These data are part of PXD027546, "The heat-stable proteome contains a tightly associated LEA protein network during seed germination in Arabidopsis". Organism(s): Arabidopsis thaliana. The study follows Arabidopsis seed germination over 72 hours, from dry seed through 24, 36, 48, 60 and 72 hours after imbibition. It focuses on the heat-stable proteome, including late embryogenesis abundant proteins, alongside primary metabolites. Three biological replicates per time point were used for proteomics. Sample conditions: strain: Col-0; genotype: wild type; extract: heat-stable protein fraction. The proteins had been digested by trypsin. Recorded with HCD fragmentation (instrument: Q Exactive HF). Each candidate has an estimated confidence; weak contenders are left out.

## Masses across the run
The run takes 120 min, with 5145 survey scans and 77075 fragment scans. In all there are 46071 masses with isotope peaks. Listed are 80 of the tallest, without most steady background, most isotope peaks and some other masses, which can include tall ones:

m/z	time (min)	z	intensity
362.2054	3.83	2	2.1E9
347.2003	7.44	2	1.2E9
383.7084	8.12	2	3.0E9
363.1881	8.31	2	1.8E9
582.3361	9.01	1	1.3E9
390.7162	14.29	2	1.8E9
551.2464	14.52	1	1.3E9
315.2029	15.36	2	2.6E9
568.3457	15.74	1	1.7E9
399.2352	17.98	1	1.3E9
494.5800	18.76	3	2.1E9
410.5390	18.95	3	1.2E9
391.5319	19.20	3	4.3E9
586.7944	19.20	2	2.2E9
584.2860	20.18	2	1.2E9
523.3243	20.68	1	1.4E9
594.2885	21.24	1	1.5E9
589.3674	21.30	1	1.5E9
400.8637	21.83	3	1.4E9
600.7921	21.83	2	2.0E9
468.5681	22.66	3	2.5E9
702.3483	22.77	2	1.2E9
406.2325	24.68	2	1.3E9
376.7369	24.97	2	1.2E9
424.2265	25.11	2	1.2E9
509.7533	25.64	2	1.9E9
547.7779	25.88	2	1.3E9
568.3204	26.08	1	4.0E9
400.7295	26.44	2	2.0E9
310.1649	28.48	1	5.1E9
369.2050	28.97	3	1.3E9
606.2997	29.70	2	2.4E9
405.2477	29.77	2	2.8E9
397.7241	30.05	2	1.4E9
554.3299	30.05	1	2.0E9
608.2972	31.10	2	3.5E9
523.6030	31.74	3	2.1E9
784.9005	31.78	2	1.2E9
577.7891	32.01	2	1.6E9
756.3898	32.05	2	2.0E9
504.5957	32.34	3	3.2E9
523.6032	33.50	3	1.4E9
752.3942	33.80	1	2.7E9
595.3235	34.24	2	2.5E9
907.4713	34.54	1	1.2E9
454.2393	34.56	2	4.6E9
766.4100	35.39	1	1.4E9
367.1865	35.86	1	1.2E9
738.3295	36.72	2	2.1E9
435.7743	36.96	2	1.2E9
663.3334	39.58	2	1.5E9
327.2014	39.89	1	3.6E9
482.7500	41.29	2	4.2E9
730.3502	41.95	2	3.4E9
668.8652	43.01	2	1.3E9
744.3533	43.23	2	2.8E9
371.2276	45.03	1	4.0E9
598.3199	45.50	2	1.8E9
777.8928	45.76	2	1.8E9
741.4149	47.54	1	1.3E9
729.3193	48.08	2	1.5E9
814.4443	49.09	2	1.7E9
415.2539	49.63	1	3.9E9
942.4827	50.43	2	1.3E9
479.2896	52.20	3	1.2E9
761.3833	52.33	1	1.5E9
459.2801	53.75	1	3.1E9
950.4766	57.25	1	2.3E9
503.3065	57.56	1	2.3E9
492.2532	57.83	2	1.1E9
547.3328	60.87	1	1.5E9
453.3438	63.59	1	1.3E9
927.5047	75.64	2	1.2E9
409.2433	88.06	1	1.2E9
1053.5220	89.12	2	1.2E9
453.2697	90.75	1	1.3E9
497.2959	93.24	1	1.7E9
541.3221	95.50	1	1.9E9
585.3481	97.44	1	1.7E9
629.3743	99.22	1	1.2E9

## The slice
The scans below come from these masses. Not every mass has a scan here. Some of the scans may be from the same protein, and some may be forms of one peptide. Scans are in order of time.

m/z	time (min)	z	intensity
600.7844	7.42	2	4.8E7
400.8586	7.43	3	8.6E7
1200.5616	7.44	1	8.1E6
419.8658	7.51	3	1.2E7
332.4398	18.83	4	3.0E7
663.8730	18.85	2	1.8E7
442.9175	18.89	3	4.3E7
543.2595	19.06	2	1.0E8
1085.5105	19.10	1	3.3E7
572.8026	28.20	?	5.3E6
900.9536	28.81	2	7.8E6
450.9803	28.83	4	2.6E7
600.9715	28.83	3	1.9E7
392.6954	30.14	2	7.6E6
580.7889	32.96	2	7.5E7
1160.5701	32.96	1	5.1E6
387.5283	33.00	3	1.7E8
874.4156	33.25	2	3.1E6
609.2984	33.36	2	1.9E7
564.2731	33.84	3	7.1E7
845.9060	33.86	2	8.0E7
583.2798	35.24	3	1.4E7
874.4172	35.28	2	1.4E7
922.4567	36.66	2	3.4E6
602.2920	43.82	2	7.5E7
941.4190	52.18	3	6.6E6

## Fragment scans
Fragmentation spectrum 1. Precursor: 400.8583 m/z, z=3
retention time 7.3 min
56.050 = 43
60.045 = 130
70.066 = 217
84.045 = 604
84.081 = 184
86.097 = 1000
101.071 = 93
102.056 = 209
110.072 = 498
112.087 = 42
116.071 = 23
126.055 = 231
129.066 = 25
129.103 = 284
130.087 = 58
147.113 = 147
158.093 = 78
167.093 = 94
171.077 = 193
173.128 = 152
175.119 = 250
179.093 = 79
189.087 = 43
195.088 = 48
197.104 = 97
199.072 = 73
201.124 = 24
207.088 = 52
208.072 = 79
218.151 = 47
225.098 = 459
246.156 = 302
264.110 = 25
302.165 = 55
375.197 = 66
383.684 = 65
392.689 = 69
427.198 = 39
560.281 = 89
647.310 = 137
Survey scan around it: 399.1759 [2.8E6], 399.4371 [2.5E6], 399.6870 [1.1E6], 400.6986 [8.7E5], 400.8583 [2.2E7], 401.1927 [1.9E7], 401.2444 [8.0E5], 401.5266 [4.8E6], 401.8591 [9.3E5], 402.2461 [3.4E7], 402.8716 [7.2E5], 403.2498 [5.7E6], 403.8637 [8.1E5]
Peak labels:
y1 +R 175.119
y2 +A 246.156
y3 +E 375.197
y5 +GQ 560.281
y6 +S 647.310
y7++ +H 392.689
y1-NH3 158.093
y7-H2O++ 383.684
y8-H2O++ 427.198
b2-H2O 199.072
a1 102.056
a2 189.087
int. SL-CO 173.128
int. SH-CO 197.104
int. SL 201.124
int. SH-H2O 207.088
int. SH 225.098
S immonium 60.045
E-H2O immonium 84.045
L/I immonium 86.097
Q immonium 101.071
H immonium 110.072
R-NH3 immonium 112.087
Top candidate: ESLSHSGQEAR, probability 99%
From: hypothetical protein (AT9943_LOCUS9247, A0A7G2EGW6)

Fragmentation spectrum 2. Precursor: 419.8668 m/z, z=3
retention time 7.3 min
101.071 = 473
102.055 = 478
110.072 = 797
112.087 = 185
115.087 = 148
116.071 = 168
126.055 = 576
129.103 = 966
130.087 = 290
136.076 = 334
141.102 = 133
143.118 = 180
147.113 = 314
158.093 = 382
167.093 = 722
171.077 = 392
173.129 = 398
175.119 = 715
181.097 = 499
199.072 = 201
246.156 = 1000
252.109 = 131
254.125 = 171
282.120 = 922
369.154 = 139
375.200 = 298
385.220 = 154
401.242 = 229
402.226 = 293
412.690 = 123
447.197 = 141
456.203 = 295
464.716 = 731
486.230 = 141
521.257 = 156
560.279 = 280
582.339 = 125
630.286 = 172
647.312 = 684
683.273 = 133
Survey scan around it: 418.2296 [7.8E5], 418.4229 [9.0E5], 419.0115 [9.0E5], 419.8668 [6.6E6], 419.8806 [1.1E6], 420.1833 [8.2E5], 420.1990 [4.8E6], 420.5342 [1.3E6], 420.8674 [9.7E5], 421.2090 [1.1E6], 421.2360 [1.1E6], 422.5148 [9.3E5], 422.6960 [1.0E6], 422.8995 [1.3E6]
Relative to scan 1, this peptide measures about 57.03 Da heavier. The peaks in common include scan 1's y1, y2, y3, y5 and y6.
Peak labels:
y1 +R 175.119
y2 +A 246.156
y3 +E 375.200
y5 +GQ 560.279
y6 +S 647.312
y8++ +SH[+57.0215] 464.716
y9++ +L 521.257
y1-NH3 158.093
y4-NH3 486.230
y6-NH3 630.286
y7-NH3++ 412.690
y8-NH3++ 456.203
b2-H2O 199.072
a1 102.055
int. SH[+57.0215]-CO 254.125
int. SH[+57.0215] 282.120
int. SH[+57.0215]S 369.154
Q immonium 101.071
H immonium 110.072
R-NH3 immonium 112.087
Top candidate: ESLSH[+57.0215]SGQEAR, probability 70% / anything else, probability 30%
From: hypothetical protein (AT9943_LOCUS9247, A0A7G2EGW6), if the peptide is right

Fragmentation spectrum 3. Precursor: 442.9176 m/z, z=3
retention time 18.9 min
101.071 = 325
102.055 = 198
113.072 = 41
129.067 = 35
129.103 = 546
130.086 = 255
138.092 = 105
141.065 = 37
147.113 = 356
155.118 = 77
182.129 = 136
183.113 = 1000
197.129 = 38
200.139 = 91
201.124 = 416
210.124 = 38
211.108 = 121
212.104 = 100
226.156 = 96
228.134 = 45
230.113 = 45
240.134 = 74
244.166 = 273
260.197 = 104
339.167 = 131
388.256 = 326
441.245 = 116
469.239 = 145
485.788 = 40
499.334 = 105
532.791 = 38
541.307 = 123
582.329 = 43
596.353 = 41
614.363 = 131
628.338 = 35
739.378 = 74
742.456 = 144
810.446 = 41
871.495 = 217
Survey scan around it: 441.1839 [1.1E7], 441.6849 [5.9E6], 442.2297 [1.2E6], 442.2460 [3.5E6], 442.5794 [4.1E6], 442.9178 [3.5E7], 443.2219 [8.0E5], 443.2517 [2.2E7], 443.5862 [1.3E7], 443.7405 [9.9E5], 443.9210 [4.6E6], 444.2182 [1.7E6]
Peak labels:
y1 +K 147.113
y2 +P 244.166
y4 +RV 499.334
y5 +D 614.363
y6 +K 742.456
y7 +E 871.495
y8++ +V 485.788
y1-H2O 129.103
y1-NH3 130.086
y2-H2O 226.156
y5-H2O 596.353
y9-NH3++ 541.307
b2-H2O 211.108
b3-H2O 339.167
a1 102.055
a2 201.124
int. VP 197.129
int. VQ-CO 200.139
int. VQ 228.134
Q immonium 101.071
Top candidate: EVQVEKDRVPK, probability 99%
From: hypothetical protein (AT9943_LOCUS9247, A0A7G2EGW6)

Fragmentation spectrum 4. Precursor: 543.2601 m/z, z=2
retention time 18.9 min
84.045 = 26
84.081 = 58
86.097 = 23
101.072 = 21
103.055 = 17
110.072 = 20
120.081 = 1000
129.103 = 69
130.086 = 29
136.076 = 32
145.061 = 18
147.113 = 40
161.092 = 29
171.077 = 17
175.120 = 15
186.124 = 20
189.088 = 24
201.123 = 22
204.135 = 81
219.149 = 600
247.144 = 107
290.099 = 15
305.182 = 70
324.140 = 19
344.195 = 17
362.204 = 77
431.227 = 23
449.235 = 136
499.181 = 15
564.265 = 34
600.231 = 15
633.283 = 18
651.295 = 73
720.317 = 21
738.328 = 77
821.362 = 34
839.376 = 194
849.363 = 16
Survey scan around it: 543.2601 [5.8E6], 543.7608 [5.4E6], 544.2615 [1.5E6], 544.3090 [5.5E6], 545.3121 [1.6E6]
Peak labels:
y1 +K 147.113
y2 +G 204.135
y3 +T 305.182
y4 +G 362.204
y5 +S 449.235
y6 +D 564.265
y7 +S 651.295
y8 +S 738.328
y9 +T 839.376
b2 +FV 247.144
y1-H2O 129.103
y1-NH3 130.086
y2-H2O 186.124
y4-H2O 344.195
y5-H2O 431.227
y7-H2O 633.283
y8-H2O 720.317
y9-H2O 821.362
a2 219.149
int. SG 145.061
int. TS-CO 161.092
int. TS-H2O 171.077
int. TS 189.088
int. VT 201.123
int. SSD 290.099
K-NH3 immonium 84.081
F immonium 120.081
Top candidate: FVTSSDSGTGK, probability 99%
From: hypothetical protein (AT9943_LOCUS9247, A0A7G2EGW6)

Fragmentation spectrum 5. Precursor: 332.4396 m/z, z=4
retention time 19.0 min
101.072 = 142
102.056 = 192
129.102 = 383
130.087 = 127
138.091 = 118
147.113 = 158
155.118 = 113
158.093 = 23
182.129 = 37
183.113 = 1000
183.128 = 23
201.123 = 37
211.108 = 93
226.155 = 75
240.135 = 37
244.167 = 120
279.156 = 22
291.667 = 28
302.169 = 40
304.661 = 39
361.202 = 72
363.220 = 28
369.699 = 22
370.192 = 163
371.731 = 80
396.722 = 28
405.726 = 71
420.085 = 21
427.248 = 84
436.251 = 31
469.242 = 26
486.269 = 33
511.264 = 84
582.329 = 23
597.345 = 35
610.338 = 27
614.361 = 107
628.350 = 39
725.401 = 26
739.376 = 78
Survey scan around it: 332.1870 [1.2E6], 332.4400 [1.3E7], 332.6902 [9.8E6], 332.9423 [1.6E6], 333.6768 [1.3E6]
The same neutral mass as scan 3, in a different charge state and at about the same time. Shared peaks include scan 3's y1, y2 and y5.
Peak labels:
y1 +K 147.113
y2 +P 244.167
y5 +DRV 614.361
y6++ +K 371.731
y7++ +E 436.251
y1-H2O 129.102
y1-NH3 130.087
y2-H2O 226.155
y5-NH3 597.345
y6-NH3++ 363.220
y7-H2O++ 427.248
b2-H2O 211.108
a1 102.056
a2 201.123
Q immonium 101.072
Top candidate: EVQVEKDRVPK, probability 99%
From: hypothetical protein (AT9943_LOCUS9247, A0A7G2EGW6)

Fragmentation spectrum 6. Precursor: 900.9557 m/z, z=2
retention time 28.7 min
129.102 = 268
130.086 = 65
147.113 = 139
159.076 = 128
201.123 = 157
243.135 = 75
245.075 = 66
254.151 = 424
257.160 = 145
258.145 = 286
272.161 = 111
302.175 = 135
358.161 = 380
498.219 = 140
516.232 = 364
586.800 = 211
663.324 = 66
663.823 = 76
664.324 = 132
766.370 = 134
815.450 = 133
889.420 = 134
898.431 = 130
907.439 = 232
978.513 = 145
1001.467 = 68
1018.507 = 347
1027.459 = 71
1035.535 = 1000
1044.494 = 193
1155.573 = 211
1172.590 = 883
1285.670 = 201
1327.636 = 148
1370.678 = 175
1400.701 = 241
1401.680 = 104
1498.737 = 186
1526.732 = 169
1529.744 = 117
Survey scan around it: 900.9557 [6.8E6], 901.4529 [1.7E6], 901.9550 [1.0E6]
Peak labels:
y1 +K 147.113
y7 815.450
y8 +Y 978.513
y9 +G 1035.535
y10 +H 1172.590
y10++ 586.800
y11 +I 1285.670
y12 +D 1400.701
y13 +E 1529.744
b2 +AS 159.076
b3 +L 272.161
b5 +ED 516.232
b7 +IH 766.370
b12 1327.636
b12++ 664.324
b14 +AQ 1526.732
y1-H2O 129.102
y1-NH3 130.086
y2-H2O 257.160
y2-NH3 258.145
y9-NH3 1018.507
y10-NH3 1155.573
b3-H2O 254.151
b5-H2O 498.219
a14 1498.737
int. SL 201.123
int. LE 243.135
int. ED 245.075
int. LED 358.161
Top candidate: ASLEDIHGYRANAQQK, probability 99%
From: hypothetical protein (AT9943_LOCUS9247, A0A7G2EGW6)

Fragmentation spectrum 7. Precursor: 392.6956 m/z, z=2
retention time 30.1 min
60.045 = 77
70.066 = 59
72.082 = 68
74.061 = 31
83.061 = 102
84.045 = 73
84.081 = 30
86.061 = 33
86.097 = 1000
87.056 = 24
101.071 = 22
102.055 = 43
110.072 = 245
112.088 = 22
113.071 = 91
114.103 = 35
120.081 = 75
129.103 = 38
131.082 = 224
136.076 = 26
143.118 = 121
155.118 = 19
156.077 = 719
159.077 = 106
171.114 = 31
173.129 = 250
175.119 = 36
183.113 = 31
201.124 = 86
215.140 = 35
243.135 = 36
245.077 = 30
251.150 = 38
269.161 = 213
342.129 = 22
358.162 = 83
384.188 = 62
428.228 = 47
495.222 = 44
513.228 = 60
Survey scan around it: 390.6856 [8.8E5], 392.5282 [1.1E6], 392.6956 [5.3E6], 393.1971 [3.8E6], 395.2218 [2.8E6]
Compared with scan 6, this peptide measures about 1016.52 Da lighter. Recurring here: that scan's b2. Shifted by that mass: scan 6's y12 to 384.188 (y3 here), y13 to 513.228 (y4 here).
Peak labels:
y1 +H 156.077
y2 +I 269.161
y3 +D 384.188
y4 +E 513.228
b2 +AS 159.077
y2-H2O 251.150
y4-H2O 495.222
a2 131.082
int. SL-CO 173.129
int. SL-H2O 183.113
int. SL 201.124
int. LE-CO 215.140
int. LE 243.135
int. ED 245.077
int. LED 358.162
S immonium 60.045
E-H2O immonium 84.045
L/I immonium 86.097
E immonium 102.055
H immonium 110.072
Top candidate: ASLEDIH, probability 98%
From: hypothetical protein (AT9943_LOCUS9247, A0A7G2EGW6)

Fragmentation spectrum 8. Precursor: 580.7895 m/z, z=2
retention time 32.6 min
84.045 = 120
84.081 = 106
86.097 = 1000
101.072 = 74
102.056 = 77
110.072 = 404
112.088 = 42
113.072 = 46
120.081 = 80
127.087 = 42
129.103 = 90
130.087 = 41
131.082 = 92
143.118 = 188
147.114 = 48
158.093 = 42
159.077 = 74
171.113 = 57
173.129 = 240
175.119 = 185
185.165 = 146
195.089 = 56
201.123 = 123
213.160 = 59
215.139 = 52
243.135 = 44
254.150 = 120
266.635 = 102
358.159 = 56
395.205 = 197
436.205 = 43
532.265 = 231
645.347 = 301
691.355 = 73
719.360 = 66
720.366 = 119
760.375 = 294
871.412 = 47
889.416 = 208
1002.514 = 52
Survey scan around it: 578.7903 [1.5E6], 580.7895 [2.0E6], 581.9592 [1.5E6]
Relative to scan 7, the neutral mass is about 376.19 Da heavier. Shared peaks include that scan's b2. Moved by the same mass: that scan's y1 to 532.265 (y4 here), y2 to 645.347 (y5 here), y3 to 760.375 (y6 here), y4 to 889.416 (y7 here).
Peak labels:
y1 +R 175.119
y3 +GY 395.205
y4 +H 532.265
y5 +I 645.347
y6 +D 760.375
y7 +E 889.416
b2 +AS 159.077
y1-NH3 158.093
y7-H2O 871.412
y7-H2O++ 436.205
b3-H2O 254.150
a2 131.082
int. SL-CO 173.129
int. HG 195.089
int. SL 201.123
int. LE-CO 215.139
int. LE 243.135
int. LED 358.159
E-H2O immonium 84.045
L/I immonium 86.097
E immonium 102.056
H immonium 110.072
R-NH3 immonium 112.088
Top candidate: ASLEDIHGYR, probability 99%
From: hypothetical protein (AT9943_LOCUS9247, A0A7G2EGW6)

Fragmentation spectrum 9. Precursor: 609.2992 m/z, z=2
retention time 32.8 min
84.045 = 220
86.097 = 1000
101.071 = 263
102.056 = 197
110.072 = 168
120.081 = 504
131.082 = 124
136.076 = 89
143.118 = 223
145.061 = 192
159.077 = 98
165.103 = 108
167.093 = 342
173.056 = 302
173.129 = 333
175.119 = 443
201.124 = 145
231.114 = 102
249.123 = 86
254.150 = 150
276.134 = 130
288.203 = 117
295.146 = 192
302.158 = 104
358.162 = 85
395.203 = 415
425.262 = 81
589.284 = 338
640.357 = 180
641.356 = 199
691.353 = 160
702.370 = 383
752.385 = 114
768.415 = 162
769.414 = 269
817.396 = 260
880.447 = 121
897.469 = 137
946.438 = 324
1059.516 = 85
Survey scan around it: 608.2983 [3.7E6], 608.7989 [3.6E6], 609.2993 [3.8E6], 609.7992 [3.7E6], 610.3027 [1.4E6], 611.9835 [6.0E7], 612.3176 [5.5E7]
Relative to scan 8, this peptide measures about 57.02 Da heavier. The peaks in common include that scan's b2, y1 and y3. Moved by the same mass: that scan's y4 to 589.284, y5 to 702.370, y6 to 817.396, y7 to 946.438.
Peak labels:
y1 +R 175.119
y3 +GY 395.203
y4 +H[+57.0215] 589.284
y5 +I 702.370
y6 +D 817.396
y7 +E 946.438
y8 +L 1059.516
b2 +AS 159.077
b3-H2O 254.150
a2 131.082
int. SL-CO 173.129
int. SL 201.124
int. LED 358.162
E-H2O immonium 84.045
L/I immonium 86.097
E immonium 102.056
H immonium 110.072
Y immonium 136.076
Top candidate: ASLEDIH[+57.0215]GYR, probability 75% / anything else, probability 25%
From: hypothetical protein (AT9943_LOCUS9247, A0A7G2EGW6), if the peptide is right

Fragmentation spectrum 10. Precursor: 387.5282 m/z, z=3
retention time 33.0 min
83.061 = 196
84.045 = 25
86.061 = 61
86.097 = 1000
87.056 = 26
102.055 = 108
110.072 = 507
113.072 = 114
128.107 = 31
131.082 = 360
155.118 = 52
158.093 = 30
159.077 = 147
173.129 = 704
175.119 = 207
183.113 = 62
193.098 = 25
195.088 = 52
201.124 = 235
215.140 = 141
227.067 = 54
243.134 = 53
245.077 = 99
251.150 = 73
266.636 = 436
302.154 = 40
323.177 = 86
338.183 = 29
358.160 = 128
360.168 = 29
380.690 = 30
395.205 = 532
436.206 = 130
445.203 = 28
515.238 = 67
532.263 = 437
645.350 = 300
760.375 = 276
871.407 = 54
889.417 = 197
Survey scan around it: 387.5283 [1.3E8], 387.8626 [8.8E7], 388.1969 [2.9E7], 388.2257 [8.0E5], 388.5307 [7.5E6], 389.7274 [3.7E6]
Same neutral mass as scan 8, at another charge and at about the same time. Recurring here: scan 8's b2, y1, y3, y4, y5, y6 and y7.
Peak labels:
y1 +R 175.119
y2 +Y 338.183
y3 +G 395.205
y4 +H 532.263
y4++ 266.636
y5 +I 645.350
y5++ 323.177
y6 +D 760.375
y6++ 380.690
y7 +E 889.417
b2 +AS 159.077
y1-NH3 158.093
y4-NH3 515.238
y7-H2O 871.407
y7-H2O++ 436.206
a2 131.082
int. SL-CO 173.129
int. SL-H2O 183.113
int. HG 195.088
int. SL 201.124
int. LE-CO 215.140
int. ED-H2O 227.067
int. LE 243.134
int. ED 245.077
int. IH 251.150
int. LED 358.160
E-H2O immonium 84.045
L/I immonium 86.097
E immonium 102.055
H immonium 110.072
Top candidate: ASLEDIHGYR, probability 99%
From: hypothetical protein (AT9943_LOCUS9247, A0A7G2EGW6)

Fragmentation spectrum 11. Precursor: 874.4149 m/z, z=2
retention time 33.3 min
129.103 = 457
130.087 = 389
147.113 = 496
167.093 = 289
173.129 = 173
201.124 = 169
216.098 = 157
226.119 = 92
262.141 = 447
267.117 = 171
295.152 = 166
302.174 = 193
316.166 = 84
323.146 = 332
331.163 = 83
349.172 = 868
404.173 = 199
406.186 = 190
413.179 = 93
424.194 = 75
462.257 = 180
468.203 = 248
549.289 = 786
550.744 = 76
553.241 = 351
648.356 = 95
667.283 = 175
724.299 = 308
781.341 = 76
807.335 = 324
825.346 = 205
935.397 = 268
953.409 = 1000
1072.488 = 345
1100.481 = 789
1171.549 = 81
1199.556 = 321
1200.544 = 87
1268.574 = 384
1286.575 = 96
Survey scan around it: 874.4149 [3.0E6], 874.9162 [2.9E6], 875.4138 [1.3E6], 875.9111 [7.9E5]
Peak labels:
y1 +K 147.113
y2 +D 262.141
y3 +S 349.172
y4 +L 462.257
y5 +S 549.289
y6 +V 648.356
b2 +[+57.0215]-HQ 323.146
b3 +T 424.194
b4 +E 553.241
b6 +GG 667.283
b7 +G 724.299
b8 +T 825.346
b8++ 413.179
b9 +Q 953.409
b10 +F 1100.481
b10++ 550.744
b11 +V 1199.556
b12 +S 1286.575
y1-H2O 129.103
y1-NH3 130.087
y3-H2O 331.163
b3-H2O 406.186
b8-H2O 807.335
b8-H2O++ 404.173
b9-H2O 935.397
b9-H2O++ 468.203
b12-H2O 1268.574
a1 167.093
a2 295.152
a10 1072.488
a11 1171.549
int. SL-CO 173.129
int. SL 201.124
int. GGT 216.098
Top candidate: [+57.0215]-HQTEGGGTQFVSLSDK, probability 45% / H[+57.0215]QTEGGGTQFVSLSDK, probability 30% / anything else, probability 25%
The peaks do not settle the modification site.
From: hypothetical protein (AT9943_LOCUS9247, A0A7G2EGW6), if the peptide is right

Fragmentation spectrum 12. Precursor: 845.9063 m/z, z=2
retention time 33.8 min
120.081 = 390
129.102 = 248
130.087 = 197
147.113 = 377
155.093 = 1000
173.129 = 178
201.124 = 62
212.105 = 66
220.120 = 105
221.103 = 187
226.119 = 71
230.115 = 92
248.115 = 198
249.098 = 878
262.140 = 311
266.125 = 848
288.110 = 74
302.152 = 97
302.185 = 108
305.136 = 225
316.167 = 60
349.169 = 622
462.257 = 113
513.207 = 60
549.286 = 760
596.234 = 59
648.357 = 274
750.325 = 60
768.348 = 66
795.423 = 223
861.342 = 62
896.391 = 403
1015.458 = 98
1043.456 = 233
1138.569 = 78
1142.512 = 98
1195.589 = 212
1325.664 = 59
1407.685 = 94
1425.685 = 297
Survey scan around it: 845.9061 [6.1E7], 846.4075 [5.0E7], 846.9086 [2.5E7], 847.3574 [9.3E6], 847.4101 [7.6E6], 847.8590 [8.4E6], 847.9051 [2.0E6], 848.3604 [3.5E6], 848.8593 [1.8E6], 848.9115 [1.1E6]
Peak labels:
y1 +K 147.113
y2 +D 262.140
y3 +S 349.169
y4 +L 462.257
y5 +S 549.286
y6 +V 648.357
y7 +F 795.423
y11 1138.569
y12 +G 1195.589
y14 +TE 1425.685
b2 +HQ 266.125
b9 896.391
b10 +F 1043.456
b11 +V 1142.512
y1-H2O 129.102
y1-NH3 130.087
y14-H2O 1407.685
b2-H2O 248.115
b2-NH3 249.098
b8-H2O 750.325
a10 1015.458
int. SL-CO 173.129
int. SL 201.124
int. QT-H2O 212.105
int. QT 230.115
F immonium 120.081
Top candidate: HQTEGGGTQFVSLSDK, probability 99%
From: hypothetical protein (AT9943_LOCUS9247, A0A7G2EGW6)

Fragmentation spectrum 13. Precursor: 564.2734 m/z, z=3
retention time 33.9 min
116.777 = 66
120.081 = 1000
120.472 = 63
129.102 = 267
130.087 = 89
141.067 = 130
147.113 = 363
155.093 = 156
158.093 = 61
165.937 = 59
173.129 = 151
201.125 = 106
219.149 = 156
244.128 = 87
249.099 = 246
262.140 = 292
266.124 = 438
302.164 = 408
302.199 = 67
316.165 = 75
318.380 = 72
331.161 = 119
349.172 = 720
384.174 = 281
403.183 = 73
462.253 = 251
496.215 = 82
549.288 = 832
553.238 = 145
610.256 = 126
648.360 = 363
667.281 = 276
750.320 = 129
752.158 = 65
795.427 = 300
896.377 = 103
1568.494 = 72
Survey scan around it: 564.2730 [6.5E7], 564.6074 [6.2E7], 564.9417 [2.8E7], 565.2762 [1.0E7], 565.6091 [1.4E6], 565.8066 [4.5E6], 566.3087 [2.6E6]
Same neutral mass as scan 12, in a different charge state and at about the same time. Recurring here: scan 12's b9, y1, y2, y3, y4, y5, y6 and y7.
Peak labels:
y1 +K 147.113
y2 +D 262.140
y3 +S 349.172
y4 +L 462.253
y5 +S 549.288
y6 +V 648.360
y7 +F 795.427
b2 +HQ 266.124
b4 +TE 496.215
b5 +G 553.238
b6 +G 610.256
b7 +G 667.281
b9 +TQ 896.377
y1-H2O 129.102
y1-NH3 130.087
y2-H2O 244.128
y3-H2O 331.161
y6-NH3++ 316.165
b2-NH3 249.099
b8-H2O 750.320
int. SL-CO 173.129
int. SL 201.125
int. SLSD 403.183
F immonium 120.081
Top candidate: HQTEGGGTQFVSLSDK, probability 99%
From: hypothetical protein (AT9943_LOCUS9247, A0A7G2EGW6)

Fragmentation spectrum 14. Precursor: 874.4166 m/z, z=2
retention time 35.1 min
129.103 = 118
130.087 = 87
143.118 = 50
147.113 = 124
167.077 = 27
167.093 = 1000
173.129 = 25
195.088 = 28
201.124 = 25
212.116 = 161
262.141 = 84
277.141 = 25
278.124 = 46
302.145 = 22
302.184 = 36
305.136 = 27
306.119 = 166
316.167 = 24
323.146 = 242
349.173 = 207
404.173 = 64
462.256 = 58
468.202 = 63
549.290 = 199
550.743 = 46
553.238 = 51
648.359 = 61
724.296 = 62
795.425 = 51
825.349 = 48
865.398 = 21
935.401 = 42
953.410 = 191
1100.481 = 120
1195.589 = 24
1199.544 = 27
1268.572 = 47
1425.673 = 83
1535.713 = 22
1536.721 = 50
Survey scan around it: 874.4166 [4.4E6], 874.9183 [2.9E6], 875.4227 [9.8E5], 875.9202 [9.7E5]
Compared with scan 13, this peptide measures about 57.02 Da heavier. Recurring here: scan 13's y1, y2, y3, y4, y5, y6 and y7. Moved by the same mass: scan 13's b2 to 323.146, b4 to 553.238, b7 to 724.296, b9 to 953.410.
Peak labels:
y1 +K 147.113
y2 +D 262.141
y3 +S 349.173
y4 +L 462.256
y5 +S 549.290
y6 +V 648.359
y7 +F 795.425
y12 1195.589
y14 +TE 1425.673
b2 +H[+57.0215]Q 323.146
b4 +TE 553.238
b7 +GGG 724.296
b8 +T 825.349
b9 +Q 953.410
b10 +F 1100.481
b10++ 550.743
b11 +V 1199.544
y1-H2O 129.103
y1-NH3 130.087
y15-NH3 1536.721
b2-H2O 305.136
b2-NH3 306.119
b8-H2O++ 404.173
b9-H2O 935.401
b9-H2O++ 468.202
b12-H2O 1268.572
a1 167.093
int. SL-CO 173.129
int. SL 201.124
Top candidate: H[+57.0215]QTEGGGTQFVSLSDK, probability 85% / [+57.0215]-HQTEGGGTQFVSLSDK, probability 5%
The peaks do not settle the modification site.
From: hypothetical protein (AT9943_LOCUS9247, A0A7G2EGW6)

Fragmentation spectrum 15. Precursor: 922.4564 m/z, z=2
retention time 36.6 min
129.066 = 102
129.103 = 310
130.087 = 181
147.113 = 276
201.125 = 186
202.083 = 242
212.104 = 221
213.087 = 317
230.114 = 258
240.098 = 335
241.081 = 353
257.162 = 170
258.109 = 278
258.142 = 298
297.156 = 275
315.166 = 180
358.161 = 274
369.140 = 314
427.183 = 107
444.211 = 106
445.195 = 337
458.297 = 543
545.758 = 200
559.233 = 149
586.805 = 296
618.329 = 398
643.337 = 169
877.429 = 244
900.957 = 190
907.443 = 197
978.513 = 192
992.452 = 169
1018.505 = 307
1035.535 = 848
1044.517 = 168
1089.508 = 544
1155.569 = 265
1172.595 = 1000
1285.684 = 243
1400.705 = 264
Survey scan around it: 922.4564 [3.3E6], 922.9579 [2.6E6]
Relative to scan 6, the neutral mass is about 43.00 Da heavier. Recurring here: scan 6's y1, y8, y9, y10, y10++, y11 and y12. Shifted by that mass: scan 6's b2 to 202.083, b3 to 315.166, b5 to 559.233.
Peak labels:
y1 +K 147.113
y8 978.513
y9 +G 1035.535
y10 +H 1172.595
y10++ 586.805
y11 +I 1285.684
y11++ 643.337
y12 +D 1400.705
b2 +[+43.0058]-AS 202.083
b3 +L 315.166
b4 +E 444.211
b5 +D 559.233
y1-H2O 129.103
y1-NH3 130.087
y2-H2O 257.162
y2-NH3 258.142
y9-NH3 1018.505
y10-NH3 1155.569
b3-H2O 297.156
int. SL 201.125
int. LED 358.161
int. SLED 445.195
Top candidate: [+43.0058]-ASLEDIHGYRANAQQK, probability 80% / anything else, probability 20%
From: hypothetical protein (AT9943_LOCUS9247, A0A7G2EGW6), if the peptide is right

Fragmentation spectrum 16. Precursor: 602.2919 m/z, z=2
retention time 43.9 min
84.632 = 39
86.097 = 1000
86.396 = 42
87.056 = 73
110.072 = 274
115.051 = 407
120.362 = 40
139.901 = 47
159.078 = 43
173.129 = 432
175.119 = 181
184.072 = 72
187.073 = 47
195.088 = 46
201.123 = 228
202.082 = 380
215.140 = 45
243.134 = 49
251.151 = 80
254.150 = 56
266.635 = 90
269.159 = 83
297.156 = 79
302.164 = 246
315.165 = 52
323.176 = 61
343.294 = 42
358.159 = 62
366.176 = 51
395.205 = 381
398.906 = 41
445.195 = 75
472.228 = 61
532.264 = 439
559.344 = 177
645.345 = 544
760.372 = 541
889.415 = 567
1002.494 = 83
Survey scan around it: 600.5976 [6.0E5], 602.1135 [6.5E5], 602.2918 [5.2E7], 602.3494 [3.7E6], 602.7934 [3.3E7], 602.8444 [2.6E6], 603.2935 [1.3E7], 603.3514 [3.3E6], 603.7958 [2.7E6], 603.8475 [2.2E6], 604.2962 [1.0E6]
Against scan 8, the neutral mass is about 43.00 Da heavier. Shared peaks include that scan's y1, y3, y4, y5, y6 and y7. Shifted by that mass: scan 8's b2 to 202.082.
Peak labels:
y1 +R 175.119
y3 +GY 395.205
y4 +H 532.264
y5 +I 645.345
y5++ 323.176
y6 +D 760.372
y7 +E 889.415
y8 +L 1002.494
b1 +[+43.0058]-A 115.051
b2 +S 202.082
b3 +L 315.165
b2-H2O 184.072
b3-H2O 297.156
a1 87.056
int. SL-CO 173.129
int. HG 195.088
int. SL 201.123
int. LE-CO 215.140
int. LE 243.134
int. IH 251.151
int. LED 358.159
int. DIH 366.176
int. SLED 445.195
L/I immonium 86.097
H immonium 110.072
Top candidate: [+43.0058]-ASLEDIHGYR, probability 85% / anything else, probability 15%
From: hypothetical protein (AT9943_LOCUS9247, A0A7G2EGW6)

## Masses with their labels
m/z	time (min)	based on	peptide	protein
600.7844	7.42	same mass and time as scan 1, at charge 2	ESLSHSGQEAR	hypothetical protein (A0A7G2EGW6)
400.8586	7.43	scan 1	ESLSHSGQEAR	hypothetical protein (A0A7G2EGW6)
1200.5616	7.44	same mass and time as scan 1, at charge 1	ESLSHSGQEAR	hypothetical protein (A0A7G2EGW6)
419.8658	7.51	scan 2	ESLSH[+57.0215]SGQEAR (uncertain)	hypothetical protein (A0A7G2EGW6), if the peptide is right
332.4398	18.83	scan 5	EVQVEKDRVPK	hypothetical protein (A0A7G2EGW6)
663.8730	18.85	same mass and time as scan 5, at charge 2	EVQVEKDRVPK	hypothetical protein (A0A7G2EGW6)
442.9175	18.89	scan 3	EVQVEKDRVPK	hypothetical protein (A0A7G2EGW6)
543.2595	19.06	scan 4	FVTSSDSGTGK	hypothetical protein (A0A7G2EGW6)
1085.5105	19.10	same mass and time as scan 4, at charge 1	FVTSSDSGTGK	hypothetical protein (A0A7G2EGW6)
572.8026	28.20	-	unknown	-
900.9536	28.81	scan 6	ASLEDIHGYRANAQQK	hypothetical protein (A0A7G2EGW6)
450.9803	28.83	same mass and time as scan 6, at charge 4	ASLEDIHGYRANAQQK	hypothetical protein (A0A7G2EGW6)
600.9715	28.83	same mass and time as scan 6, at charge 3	ASLEDIHGYRANAQQK	hypothetical protein (A0A7G2EGW6)
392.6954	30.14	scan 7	ASLEDIH	hypothetical protein (A0A7G2EGW6)
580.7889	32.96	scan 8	ASLEDIHGYR	hypothetical protein (A0A7G2EGW6)
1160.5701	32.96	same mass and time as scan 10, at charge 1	ASLEDIHGYR	hypothetical protein (A0A7G2EGW6)
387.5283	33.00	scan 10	ASLEDIHGYR	hypothetical protein (A0A7G2EGW6)
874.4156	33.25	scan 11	[+57.0215]-HQTEGGGTQFVSLSDK (only a guess)	hypothetical protein (A0A7G2EGW6), if the peptide is right
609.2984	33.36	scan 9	ASLEDIH[+57.0215]GYR (uncertain)	hypothetical protein (A0A7G2EGW6), if the peptide is right
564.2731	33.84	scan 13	HQTEGGGTQFVSLSDK	hypothetical protein (A0A7G2EGW6)
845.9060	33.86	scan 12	HQTEGGGTQFVSLSDK	hypothetical protein (A0A7G2EGW6)
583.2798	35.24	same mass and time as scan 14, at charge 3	H[+57.0215]QTEGGGTQFVSLSDK (site uncertain)	hypothetical protein (A0A7G2EGW6)
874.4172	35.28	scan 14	H[+57.0215]QTEGGGTQFVSLSDK (site uncertain)	hypothetical protein (A0A7G2EGW6)
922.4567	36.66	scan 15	[+43.0058]-ASLEDIHGYRANAQQK (uncertain)	hypothetical protein (A0A7G2EGW6), if the peptide is right
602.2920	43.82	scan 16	[+43.0058]-ASLEDIHGYR	hypothetical protein (A0A7G2EGW6)
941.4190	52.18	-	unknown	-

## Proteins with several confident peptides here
- Scans 1, 3, 4, 5, 6, 7, 8, 10, 12, 13, 14 and 16: 7 peptides of hypothetical protein (AT9943_LOCUS9247, A0A7G2EGW6). These scans cover residues 338-348, 368-383, 411-421, 432-447 and 464-474 of its 957 residues. Scans 2, 9, 11 and 15 may belong here too.